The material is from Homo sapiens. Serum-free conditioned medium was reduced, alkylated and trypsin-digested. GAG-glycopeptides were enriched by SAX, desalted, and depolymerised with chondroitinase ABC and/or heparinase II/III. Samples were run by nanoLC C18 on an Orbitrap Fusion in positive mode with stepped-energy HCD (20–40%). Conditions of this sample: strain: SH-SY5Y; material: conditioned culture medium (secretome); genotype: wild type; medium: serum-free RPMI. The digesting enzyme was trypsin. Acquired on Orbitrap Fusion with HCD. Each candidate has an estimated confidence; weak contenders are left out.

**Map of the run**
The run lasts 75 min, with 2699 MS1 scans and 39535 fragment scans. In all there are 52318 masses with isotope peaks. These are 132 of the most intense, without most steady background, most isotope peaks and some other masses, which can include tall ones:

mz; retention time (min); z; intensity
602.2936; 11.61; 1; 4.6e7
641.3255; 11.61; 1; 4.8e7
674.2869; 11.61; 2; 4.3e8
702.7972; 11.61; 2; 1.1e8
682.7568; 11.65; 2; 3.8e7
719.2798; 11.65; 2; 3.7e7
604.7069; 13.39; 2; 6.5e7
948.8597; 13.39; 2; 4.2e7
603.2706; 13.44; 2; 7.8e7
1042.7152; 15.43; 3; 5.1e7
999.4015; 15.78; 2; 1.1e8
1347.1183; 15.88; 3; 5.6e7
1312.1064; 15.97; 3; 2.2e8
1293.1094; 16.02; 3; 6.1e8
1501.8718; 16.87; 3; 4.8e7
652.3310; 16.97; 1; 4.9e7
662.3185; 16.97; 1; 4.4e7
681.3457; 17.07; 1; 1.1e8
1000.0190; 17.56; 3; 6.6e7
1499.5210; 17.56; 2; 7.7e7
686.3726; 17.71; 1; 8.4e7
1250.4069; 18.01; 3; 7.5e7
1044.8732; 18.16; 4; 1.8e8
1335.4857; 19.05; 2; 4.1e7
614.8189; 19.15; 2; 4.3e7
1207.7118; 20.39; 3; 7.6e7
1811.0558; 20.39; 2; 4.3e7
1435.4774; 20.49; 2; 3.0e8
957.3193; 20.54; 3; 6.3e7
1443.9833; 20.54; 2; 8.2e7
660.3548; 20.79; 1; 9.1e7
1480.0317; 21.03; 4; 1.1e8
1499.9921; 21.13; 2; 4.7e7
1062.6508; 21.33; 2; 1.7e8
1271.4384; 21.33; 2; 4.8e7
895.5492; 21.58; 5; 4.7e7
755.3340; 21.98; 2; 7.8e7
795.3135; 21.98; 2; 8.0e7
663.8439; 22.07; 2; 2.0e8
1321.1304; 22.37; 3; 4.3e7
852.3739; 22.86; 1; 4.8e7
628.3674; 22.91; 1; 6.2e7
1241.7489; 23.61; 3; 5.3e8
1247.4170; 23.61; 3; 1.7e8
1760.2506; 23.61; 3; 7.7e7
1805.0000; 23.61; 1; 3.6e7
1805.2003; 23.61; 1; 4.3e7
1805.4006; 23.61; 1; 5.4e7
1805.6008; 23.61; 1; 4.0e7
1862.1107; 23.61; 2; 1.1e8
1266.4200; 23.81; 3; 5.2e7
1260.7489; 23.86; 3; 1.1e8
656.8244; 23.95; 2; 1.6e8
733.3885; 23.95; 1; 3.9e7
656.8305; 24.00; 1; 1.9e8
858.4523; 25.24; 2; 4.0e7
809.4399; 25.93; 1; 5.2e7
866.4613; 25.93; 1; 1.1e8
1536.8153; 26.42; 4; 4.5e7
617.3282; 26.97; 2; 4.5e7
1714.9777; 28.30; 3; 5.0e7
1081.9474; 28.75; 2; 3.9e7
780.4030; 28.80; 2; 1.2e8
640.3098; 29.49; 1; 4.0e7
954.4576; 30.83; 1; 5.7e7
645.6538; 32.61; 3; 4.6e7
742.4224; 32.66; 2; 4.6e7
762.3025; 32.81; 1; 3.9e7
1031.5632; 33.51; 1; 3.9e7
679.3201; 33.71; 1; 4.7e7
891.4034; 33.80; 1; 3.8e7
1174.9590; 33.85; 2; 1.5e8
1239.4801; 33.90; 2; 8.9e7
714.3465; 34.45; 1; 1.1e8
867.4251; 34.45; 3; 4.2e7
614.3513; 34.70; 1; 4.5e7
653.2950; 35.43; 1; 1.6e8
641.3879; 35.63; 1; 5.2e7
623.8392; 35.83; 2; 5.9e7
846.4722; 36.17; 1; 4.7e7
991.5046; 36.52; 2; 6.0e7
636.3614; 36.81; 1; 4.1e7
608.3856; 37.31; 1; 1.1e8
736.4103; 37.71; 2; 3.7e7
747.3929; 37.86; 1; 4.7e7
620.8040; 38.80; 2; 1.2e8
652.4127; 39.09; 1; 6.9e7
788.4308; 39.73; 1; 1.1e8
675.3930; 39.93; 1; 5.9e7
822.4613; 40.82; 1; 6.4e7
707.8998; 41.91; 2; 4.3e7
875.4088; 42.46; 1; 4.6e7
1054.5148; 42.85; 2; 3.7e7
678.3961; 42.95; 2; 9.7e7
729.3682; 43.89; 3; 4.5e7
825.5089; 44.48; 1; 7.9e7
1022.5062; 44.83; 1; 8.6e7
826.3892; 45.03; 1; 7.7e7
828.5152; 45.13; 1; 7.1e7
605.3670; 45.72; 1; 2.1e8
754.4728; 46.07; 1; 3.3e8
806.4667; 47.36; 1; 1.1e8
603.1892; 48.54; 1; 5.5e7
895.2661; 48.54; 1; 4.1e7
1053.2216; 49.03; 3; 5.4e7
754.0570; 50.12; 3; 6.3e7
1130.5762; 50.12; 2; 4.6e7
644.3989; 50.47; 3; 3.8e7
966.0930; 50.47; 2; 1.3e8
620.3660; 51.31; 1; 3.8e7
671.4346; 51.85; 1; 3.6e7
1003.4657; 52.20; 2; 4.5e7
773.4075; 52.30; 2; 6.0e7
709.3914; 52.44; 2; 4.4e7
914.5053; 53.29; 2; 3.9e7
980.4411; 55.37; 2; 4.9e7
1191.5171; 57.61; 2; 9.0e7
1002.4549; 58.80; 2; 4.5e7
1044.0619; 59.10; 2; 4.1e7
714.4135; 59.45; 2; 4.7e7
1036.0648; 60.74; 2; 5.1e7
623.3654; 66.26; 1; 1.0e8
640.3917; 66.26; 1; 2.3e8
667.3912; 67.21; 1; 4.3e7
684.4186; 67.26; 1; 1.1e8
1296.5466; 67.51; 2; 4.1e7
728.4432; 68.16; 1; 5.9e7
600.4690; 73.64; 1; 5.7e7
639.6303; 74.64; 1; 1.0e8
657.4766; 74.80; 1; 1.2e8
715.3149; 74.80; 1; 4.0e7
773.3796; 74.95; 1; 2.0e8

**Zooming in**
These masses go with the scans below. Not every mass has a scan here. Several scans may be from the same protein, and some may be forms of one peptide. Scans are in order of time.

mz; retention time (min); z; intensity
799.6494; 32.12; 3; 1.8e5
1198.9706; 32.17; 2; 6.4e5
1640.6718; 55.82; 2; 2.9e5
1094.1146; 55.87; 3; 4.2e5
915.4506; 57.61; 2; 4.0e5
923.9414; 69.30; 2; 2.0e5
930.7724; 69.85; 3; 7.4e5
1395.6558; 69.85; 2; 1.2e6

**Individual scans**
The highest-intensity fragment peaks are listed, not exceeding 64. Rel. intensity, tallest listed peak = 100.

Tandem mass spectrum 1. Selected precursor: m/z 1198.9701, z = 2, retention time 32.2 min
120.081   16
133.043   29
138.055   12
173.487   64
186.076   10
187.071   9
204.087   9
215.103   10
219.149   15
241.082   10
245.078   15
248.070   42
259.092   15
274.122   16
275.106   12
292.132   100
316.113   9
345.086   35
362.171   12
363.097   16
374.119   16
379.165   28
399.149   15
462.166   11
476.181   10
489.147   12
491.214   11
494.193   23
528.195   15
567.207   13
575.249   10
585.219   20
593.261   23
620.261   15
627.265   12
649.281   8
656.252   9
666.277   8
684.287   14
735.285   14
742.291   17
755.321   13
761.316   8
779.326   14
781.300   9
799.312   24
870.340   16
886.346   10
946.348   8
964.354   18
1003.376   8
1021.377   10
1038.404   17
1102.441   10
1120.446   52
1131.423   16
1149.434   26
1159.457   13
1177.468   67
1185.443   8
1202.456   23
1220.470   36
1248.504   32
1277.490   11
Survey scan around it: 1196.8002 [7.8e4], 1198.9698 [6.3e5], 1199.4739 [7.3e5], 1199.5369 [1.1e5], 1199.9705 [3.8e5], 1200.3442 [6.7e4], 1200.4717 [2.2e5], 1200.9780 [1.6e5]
Identified fragments:
292.132,y2
1177.468,y11
1120.446,y10
248.070,SC(+57.02) internal
1220.470,b12
345.086,DSC(+57.02)-H2O internal
1248.504,y12
133.043,immonium C(cam)
379.165,y3
1149.434,b11
1202.456,b12-H2O
494.193,y4
593.261,y5
964.354,b9
120.081,immonium F
363.097,DSC(+57.02) internal
274.122,y2-H2O
374.119,DEE internal
1131.423,b11-H2O
245.078,DE internal
528.195,PDEGE internal
399.149,GPDE internal
219.149,a2
259.092,EE internal
620.261,b5
735.285,b6
779.326,y7
1159.457,y11-H2O
489.147,DEED internal
627.265,PDEGEV internal
362.171,b3
462.166,VDSC(+57.02) internal
1277.490,b13
491.214,b4
575.249,y5-H2O
215.103,VD internal
476.181,y4-H2O
1021.377,b10
1102.441,y10-H2O
241.082,EE-H2O internal
187.071,EG internal
316.113,EGE internal
946.348,b9-H2O
761.316,y7-H2O
Interpretation: FVDEEDGGDGQAGPDEGEVDSC(+57.02)L
ID confidence: high
Source protein: Actin-related protein 2/3 complex subunit 5 (ARPC5, O15511)

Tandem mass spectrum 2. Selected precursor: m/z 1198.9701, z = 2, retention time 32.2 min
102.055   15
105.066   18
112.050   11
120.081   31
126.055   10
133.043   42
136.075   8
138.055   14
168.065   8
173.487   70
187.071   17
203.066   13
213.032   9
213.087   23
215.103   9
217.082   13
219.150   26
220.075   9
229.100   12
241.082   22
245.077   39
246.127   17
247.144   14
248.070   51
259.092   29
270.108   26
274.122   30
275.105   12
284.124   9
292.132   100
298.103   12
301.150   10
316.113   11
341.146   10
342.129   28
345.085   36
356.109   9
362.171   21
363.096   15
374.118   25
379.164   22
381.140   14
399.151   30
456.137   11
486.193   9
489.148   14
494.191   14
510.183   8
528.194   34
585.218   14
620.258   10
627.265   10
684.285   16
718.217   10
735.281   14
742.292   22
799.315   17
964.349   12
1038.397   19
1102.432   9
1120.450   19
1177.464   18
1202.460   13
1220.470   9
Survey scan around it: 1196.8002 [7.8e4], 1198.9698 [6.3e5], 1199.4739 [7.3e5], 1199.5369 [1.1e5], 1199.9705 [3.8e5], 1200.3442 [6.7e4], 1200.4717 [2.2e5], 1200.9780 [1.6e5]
The same precursor as scan 1 and at about the same time. Shared peaks include that scan's b6, b9, b12, y2, y3, y4, y10 and y11.
Identified fragments:
292.132,y2
133.043,immonium C(cam)
345.085,DSC(+57.02)-H2O internal
528.194,PDEGE internal
120.081,immonium F
399.151,GPDE internal
274.122,y2-H2O
342.129,PDE internal
270.108,GPD internal
219.150,a2
374.118,DEE internal
379.164,y3
362.171,b3
1120.450,y10
1177.464,y11
363.096,DSC(+57.02) internal
102.055,immonium E
489.148,DEED internal
735.281,b6
494.191,y4
247.144,b2
1202.460,b12-H2O
964.349,b9
298.103,EGE-H2O internal
316.113,EGE internal
620.258,b5
627.265,PDEGEV internal
341.146,AGPD internal
1102.432,y10-H2O
1220.470,b12
356.109,DEE-H2O internal
Interpretation: FVDEEDGGDGQAGPDEGEVDSC(+57.02)L
ID confidence: fairly high
Source protein: Actin-related protein 2/3 complex subunit 5 (ARPC5, O15511)

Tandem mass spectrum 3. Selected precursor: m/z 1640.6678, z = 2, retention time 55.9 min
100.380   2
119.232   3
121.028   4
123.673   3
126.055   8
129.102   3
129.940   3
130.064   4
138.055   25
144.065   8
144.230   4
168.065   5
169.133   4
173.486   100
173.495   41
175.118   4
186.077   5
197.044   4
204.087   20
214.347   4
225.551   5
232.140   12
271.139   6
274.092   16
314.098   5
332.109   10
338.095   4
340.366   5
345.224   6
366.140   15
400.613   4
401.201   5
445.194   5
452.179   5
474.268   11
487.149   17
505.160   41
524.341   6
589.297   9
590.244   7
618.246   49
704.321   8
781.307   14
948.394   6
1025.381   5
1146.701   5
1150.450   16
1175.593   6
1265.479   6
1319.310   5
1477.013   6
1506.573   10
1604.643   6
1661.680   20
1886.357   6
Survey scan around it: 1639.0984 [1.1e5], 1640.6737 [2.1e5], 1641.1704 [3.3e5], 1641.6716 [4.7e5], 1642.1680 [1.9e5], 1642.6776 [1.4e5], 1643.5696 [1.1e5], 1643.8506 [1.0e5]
Identified fragments:
618.246,b5
505.160,b4
1661.680,y15
487.149,b4-H2O
1150.450,y10
781.307,b6
232.140,y2
474.268,y4
332.109,DTD internal
1506.573,b12
589.297,y5
704.321,y6
1265.479,y11
948.394,y8
1604.643,y14
345.224,y3
314.098,DTD-H2O internal
445.194,DTDL internal
1025.381,b8
175.118,y1
Interpretation: (+42.01)-MDTDLYDEFGNYIGPELDSDEDDDELGR
ID confidence: high
Source protein: 116 kDa U5 small nuclear ribonucleoprotein component (EFTUD2, Q15029)

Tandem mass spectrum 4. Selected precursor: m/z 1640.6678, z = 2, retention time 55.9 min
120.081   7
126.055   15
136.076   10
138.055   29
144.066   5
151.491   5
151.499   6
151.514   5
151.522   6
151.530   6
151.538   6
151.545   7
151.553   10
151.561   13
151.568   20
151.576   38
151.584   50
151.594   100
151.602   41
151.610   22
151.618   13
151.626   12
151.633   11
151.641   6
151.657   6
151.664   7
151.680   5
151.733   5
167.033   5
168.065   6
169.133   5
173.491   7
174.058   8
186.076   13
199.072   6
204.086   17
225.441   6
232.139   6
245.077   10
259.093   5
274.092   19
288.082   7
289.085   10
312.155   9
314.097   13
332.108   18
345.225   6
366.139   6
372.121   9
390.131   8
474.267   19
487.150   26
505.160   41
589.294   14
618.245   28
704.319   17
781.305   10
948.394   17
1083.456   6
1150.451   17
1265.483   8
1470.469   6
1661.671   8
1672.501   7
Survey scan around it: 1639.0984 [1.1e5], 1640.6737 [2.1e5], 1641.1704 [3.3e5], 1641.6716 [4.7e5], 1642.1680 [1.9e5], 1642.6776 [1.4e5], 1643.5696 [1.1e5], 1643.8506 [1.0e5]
The same precursor as scan 3 and at about the same time. The peaks in common include scan 3's y3, y4, y5, y6, y8, y10, y11 and y15.
Identified fragments:
505.160,b4
618.245,b5
487.150,b4-H2O
474.267,y4
332.108,DTD internal
948.394,y8
1150.451,y10
704.319,y6
589.294,y5
314.097,DTD-H2O internal
136.076,immonium Y
289.085,b2
781.305,b6
372.121,b3-H2O
1661.671,y15
174.058,b1
390.131,b3
1265.483,y11
120.081,immonium F
232.139,y2
345.225,y3
Interpretation: (+42.01)-MDTDLYDEFGNYIGPELDSDEDDDELGR
ID confidence: high
Source protein: 116 kDa U5 small nuclear ribonucleoprotein component (EFTUD2, Q15029)

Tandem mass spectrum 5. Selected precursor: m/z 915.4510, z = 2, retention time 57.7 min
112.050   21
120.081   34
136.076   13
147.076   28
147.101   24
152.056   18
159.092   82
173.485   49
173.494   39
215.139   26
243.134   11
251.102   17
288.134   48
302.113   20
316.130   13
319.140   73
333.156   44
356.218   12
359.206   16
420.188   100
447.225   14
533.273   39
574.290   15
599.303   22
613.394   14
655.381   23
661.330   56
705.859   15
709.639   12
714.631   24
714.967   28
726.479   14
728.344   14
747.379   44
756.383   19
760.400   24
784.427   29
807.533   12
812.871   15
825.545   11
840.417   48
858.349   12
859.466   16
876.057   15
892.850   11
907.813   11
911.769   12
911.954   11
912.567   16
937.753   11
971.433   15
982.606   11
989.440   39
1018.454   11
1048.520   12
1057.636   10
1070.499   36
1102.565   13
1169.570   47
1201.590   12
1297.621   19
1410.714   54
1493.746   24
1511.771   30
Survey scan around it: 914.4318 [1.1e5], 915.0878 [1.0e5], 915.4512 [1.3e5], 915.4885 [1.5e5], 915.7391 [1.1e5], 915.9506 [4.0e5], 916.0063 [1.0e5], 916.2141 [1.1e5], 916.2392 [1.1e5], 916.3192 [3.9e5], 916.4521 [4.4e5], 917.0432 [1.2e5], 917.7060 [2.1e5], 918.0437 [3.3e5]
Identified fragments:
420.188,y3
159.092,immonium W
319.140,y2
661.330,y5
1410.714,b13
288.134,TW internal
1169.570,b11
533.273,y4
1070.499,b10
1511.771,b14
215.139,IT internal
760.400,y6
1493.746,b14-H2O
599.303,b6
302.113,y2-NH3
1297.621,b12
859.466,y7
971.433,b9
728.344,b7
243.134,IE internal
Interpretation: GLAEDIENEVVQITWN
ID confidence: high
Source protein: 116 kDa U5 small nuclear ribonucleoprotein component (EFTUD2, Q15029)

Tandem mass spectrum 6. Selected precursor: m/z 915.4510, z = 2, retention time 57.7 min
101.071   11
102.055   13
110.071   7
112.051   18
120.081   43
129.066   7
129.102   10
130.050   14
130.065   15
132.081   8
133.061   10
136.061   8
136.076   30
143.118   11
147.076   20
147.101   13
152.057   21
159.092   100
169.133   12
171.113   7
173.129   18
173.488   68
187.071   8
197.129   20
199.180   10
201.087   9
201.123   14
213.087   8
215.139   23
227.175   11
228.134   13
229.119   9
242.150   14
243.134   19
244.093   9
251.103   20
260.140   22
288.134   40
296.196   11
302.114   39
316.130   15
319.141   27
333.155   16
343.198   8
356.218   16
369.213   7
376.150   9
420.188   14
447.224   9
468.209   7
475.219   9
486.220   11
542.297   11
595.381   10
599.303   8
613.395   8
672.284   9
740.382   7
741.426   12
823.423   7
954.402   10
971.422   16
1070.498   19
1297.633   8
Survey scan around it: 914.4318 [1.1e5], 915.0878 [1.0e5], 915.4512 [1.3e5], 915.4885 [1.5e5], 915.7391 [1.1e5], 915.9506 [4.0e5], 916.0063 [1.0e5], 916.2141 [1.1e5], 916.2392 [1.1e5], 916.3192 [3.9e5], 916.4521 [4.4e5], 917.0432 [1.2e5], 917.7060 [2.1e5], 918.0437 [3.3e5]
The same precursor as scan 5 and at about the same time. Shared peaks include scan 5's b6, b9, b10, b12, y2 and y3.
Identified fragments:
159.092,immonium W
302.114,y2-NH3
319.141,y2
1070.498,b10
971.422,b9
420.188,y3
242.150,b3
102.055,immonium E
101.071,immonium Q
486.220,b5
143.118,a2
133.061,y1
954.402,b9-NH3
599.303,b6
343.198,QIT internal
1297.633,b12
171.113,b2
468.209,b5-H2O
Interpretation: GLAEDIENEVVQITWN
ID confidence: high
Source protein: 116 kDa U5 small nuclear ribonucleoprotein component (EFTUD2, Q15029)

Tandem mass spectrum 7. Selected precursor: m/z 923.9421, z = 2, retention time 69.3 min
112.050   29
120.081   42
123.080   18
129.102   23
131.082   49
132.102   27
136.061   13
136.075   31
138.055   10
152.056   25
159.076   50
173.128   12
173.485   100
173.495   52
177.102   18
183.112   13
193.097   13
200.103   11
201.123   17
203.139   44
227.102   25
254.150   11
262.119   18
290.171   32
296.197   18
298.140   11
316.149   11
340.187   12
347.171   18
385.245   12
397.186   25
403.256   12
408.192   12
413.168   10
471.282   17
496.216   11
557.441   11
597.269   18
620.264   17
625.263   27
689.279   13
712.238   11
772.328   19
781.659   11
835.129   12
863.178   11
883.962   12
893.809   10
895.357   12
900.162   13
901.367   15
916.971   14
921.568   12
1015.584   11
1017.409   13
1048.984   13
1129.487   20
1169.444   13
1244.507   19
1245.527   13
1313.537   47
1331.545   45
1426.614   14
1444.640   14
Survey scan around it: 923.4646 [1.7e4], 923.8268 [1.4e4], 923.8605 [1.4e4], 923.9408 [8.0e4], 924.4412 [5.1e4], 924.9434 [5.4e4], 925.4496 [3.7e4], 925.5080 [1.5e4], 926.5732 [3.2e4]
Identified fragments:
1313.537,b12-H2O
1331.545,b12
203.139,y2
120.081,immonium F
290.171,y3
136.075,immonium Y
132.102,y1
625.263,b6
1129.487,b10
772.328,b7
1244.507,b11
177.102,a2
262.119,b3
597.269,a6
901.367,b8
1444.640,b13
1426.614,b13-H2O
403.256,y4
385.245,y4-H2O
298.140,LDS-H2O internal
496.216,b5
316.149,LDS internal
Interpretation: GFGYAEFEDLDSLLSAL
ID confidence: high
Source protein: Eukaryotic translation initiation factor 4B (EIF4B, P23588)

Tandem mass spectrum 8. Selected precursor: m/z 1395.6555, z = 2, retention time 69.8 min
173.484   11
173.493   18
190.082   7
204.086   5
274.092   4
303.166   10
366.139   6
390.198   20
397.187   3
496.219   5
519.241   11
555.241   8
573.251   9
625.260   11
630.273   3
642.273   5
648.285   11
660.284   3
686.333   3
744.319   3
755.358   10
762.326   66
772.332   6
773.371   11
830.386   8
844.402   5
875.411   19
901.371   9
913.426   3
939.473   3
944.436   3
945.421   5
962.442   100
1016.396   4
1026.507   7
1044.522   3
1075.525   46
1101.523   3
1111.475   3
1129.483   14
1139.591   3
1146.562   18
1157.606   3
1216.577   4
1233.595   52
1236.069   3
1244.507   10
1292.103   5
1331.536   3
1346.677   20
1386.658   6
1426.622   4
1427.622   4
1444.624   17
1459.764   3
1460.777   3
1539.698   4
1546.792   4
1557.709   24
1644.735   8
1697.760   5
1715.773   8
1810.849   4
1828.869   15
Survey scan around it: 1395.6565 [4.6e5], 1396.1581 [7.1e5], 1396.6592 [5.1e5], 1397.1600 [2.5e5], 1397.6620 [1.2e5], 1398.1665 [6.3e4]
Compared with scan 7, this peptide measures about 943.43 Da heavier. The peaks in common include scan 7's b5, b6, b7, b8, b10, b11, b12 and b13. Shifted by that mass: that scan's y1 to 1075.525 (y10 here), y2 to 1146.562 (y11 here), y3 to 1233.595 (y12 here), y4 to 1346.677 (y13 here).
Identified fragments:
962.442,y9
762.326,y7
1233.595,y12
1075.525,y10
1557.709,b14
1346.677,y13
390.198,y4
875.411,y8
1146.562,y11
1444.624,b13
1828.869,b17
1129.483,b10
519.241,y5
648.285,y6
625.260,b6
1244.507,b11
303.166,y3
901.371,b8
1644.735,b15
1715.773,b16
190.082,y2
772.332,b7
1386.658,prec-H2O++
496.219,b5
1697.760,b16-H2O
945.421,y9-NH3
1016.396,b9
1539.698,b14-H2O
1216.577,y12-NH3
1427.622,b13-H2O isotope
1426.622,b13-H2O
1546.792,y15
1810.849,b17-H2O
630.273,y6-H2O
744.319,y7-H2O
1331.536,b12
944.436,y9-H2O
1460.777,y14 isotope
1111.475,b10-H2O
1459.764,y14
Interpretation: GFGYAEFEDLDSLLSALSLNEESLGN
ID confidence: high
Source protein: Eukaryotic translation initiation factor 4B (EIF4B, P23588)

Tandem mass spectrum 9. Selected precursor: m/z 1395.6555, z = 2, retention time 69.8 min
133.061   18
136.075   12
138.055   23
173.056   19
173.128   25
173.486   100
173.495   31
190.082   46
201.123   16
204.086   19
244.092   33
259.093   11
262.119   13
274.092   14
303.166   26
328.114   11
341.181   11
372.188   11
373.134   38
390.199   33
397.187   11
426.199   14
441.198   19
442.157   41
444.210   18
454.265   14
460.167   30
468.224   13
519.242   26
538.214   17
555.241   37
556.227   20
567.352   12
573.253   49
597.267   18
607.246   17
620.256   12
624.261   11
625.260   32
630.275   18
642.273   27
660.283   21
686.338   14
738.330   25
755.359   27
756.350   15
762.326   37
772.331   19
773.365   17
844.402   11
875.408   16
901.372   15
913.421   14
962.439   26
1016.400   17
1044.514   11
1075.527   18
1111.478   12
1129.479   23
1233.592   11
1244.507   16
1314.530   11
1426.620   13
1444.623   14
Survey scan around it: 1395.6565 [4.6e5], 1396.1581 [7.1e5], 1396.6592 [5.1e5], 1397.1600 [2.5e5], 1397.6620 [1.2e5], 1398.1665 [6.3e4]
The same precursor as scan 8 and at about the same time. Recurring here: scan 8's y3, y4, y5, y7, y8, y9, y10 and y12.
Identified fragments:
190.082,y2
373.134,NEE internal
762.326,y7
390.199,y4
625.260,b6
460.167,NEES internal
519.242,y5
962.439,y9
303.166,y3
1129.479,b10
173.056,y2-NH3
772.331,b7
597.267,a6
133.061,y1
630.275,y6-H2O
444.210,SLNE internal
1075.527,y10
1016.400,b9
607.246,b6-H2O
1244.507,b11
875.408,y8
901.372,b8
1444.623,b13
1426.620,b13-H2O
262.119,b3
1111.478,b10-H2O
136.075,immonium Y
372.188,y4-H2O
1233.592,y12
Interpretation: GFGYAEFEDLDSLLSALSLNEESLGN
ID confidence: high
Source protein: Eukaryotic translation initiation factor 4B (EIF4B, P23588)

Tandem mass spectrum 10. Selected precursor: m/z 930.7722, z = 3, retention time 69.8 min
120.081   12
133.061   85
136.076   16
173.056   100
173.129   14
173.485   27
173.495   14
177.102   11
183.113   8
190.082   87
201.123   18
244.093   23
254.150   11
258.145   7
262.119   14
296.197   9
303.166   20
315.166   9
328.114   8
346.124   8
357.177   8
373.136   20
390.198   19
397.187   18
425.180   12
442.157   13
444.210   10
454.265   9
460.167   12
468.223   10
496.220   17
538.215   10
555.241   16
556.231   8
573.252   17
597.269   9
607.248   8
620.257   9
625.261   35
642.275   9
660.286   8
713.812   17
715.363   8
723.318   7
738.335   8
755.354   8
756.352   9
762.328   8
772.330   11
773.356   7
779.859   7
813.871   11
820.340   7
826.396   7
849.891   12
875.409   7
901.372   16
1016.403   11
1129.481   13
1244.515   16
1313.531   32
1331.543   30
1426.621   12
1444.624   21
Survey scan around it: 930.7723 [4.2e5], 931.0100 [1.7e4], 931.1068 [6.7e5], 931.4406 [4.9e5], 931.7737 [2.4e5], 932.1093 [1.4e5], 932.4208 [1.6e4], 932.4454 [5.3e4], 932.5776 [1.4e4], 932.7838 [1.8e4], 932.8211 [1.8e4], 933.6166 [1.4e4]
Same neutral mass as scan 8, in a different charge state and at about the same time. The peaks in common include that scan's b11, b12, b13, y2, y3, y4, y7 and y8.
Identified fragments:
173.056,y2-NH3
190.082,y2
133.061,y1
625.261,b6
1313.531,b12-H2O
1331.543,b12
244.093,NE internal
1444.624,b13
373.136,NEE internal
303.166,y3
390.198,y4
397.187,a4
201.123,SL internal
496.220,b5
1244.515,b11
136.076,immonium Y
901.372,b8
262.119,b3
173.129,SL-CO internal
1129.481,b10
120.081,immonium F
425.180,b4
460.167,NEES internal
1426.621,b13-H2O
177.102,a2
772.330,b7
1016.403,b9
444.210,SLNE internal
468.223,a5
315.166,SLN internal
597.269,a6
328.114,EES-H2O internal
183.113,SL-H2O internal
346.124,EES internal
357.177,LNE internal
607.248,b6-H2O
762.328,y7
875.409,y8
258.145,SLG internal
Interpretation: GFGYAEFEDLDSLLSALSLNEESLGN
ID confidence: high
Source protein: Eukaryotic translation initiation factor 4B (EIF4B, P23588)

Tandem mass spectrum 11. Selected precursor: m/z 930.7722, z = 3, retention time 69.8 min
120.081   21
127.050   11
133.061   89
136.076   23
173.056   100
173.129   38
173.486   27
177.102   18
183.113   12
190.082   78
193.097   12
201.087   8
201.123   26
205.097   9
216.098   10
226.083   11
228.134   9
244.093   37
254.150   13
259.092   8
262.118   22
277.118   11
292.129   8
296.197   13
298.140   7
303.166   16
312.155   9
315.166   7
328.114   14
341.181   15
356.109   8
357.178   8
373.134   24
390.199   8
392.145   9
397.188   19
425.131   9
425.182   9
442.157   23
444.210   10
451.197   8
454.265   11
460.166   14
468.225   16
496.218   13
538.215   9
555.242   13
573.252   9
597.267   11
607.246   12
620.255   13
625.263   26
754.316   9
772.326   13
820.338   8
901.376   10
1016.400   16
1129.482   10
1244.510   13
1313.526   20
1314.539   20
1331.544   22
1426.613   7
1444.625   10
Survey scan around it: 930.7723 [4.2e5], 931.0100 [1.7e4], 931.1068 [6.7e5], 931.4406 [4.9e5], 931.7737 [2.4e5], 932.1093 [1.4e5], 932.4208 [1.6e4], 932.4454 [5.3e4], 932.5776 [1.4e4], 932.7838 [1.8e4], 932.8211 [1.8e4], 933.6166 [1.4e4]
Same precursor as scan 10 and at about the same time. Recurring here: scan 10's b10, b11, b12, b13, y1, y2, y3 and y4.
Identified fragments:
173.056,y2-NH3
133.061,y1
190.082,y2
173.129,SL-CO internal
244.093,NE internal
625.263,b6
201.123,SL internal
373.134,NEE internal
136.076,immonium Y
262.118,b3
1331.544,b12
120.081,immonium F
1314.539,b12-H2O isotope
1313.526,b12-H2O
397.188,a4
177.102,a2
303.166,y3
1016.400,b9
468.225,a5
460.166,NEES internal
496.218,b5
772.326,b7
1244.510,b11
183.113,SL-H2O internal
607.246,b6-H2O
226.083,NE-H2O internal
277.118,EF internal
597.267,a6
901.376,b8
444.210,SLNE internal
1444.625,b13
1129.482,b10
216.098,NE-CO internal
425.182,b4
228.134,LN internal
754.316,b7-H2O
392.145,FED internal
205.097,b2
390.199,y4
357.178,LNE internal
292.129,GYA internal
201.087,AE internal
259.092,EE internal
1426.613,b13-H2O
315.166,SLN internal
Interpretation: GFGYAEFEDLDSLLSALSLNEESLGN
ID confidence: high
Source protein: Eukaryotic translation initiation factor 4B (EIF4B, P23588)

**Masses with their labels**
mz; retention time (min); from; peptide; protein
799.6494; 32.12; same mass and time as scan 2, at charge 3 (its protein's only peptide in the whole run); FVDEEDGGDGQAGPDEGEVDSC(+57.02)L; ARPC5 (rests on one peptide)
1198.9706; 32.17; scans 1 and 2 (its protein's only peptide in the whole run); FVDEEDGGDGQAGPDEGEVDSC(+57.02)L; ARPC5 (rests on one peptide)
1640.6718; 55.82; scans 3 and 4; (+42.01)-MDTDLYDEFGNYIGPELDSDEDDDELGR; EFTUD2
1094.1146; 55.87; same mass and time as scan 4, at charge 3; (+42.01)-MDTDLYDEFGNYIGPELDSDEDDDELGR; EFTUD2
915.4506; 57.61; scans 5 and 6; GLAEDIENEVVQITWN; EFTUD2
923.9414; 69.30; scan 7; GFGYAEFEDLDSLLSAL; EIF4B
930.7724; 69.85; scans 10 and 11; GFGYAEFEDLDSLLSALSLNEESLGN; EIF4B
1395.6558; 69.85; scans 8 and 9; GFGYAEFEDLDSLLSALSLNEESLGN; EIF4B

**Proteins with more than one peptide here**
- Scans 3, 4, 5 and 6: 2 peptides of 116 kDa U5 small nuclear ribonucleoprotein component (EFTUD2, Q15029). These scans cover residues 1-28 and 695-710 of its 972 residues.
- Scans 7, 8, 9, 10 and 11: 2 peptides of Eukaryotic translation initiation factor 4B (EIF4B, P23588). These scans cover residues 138-163 of its 611 residues.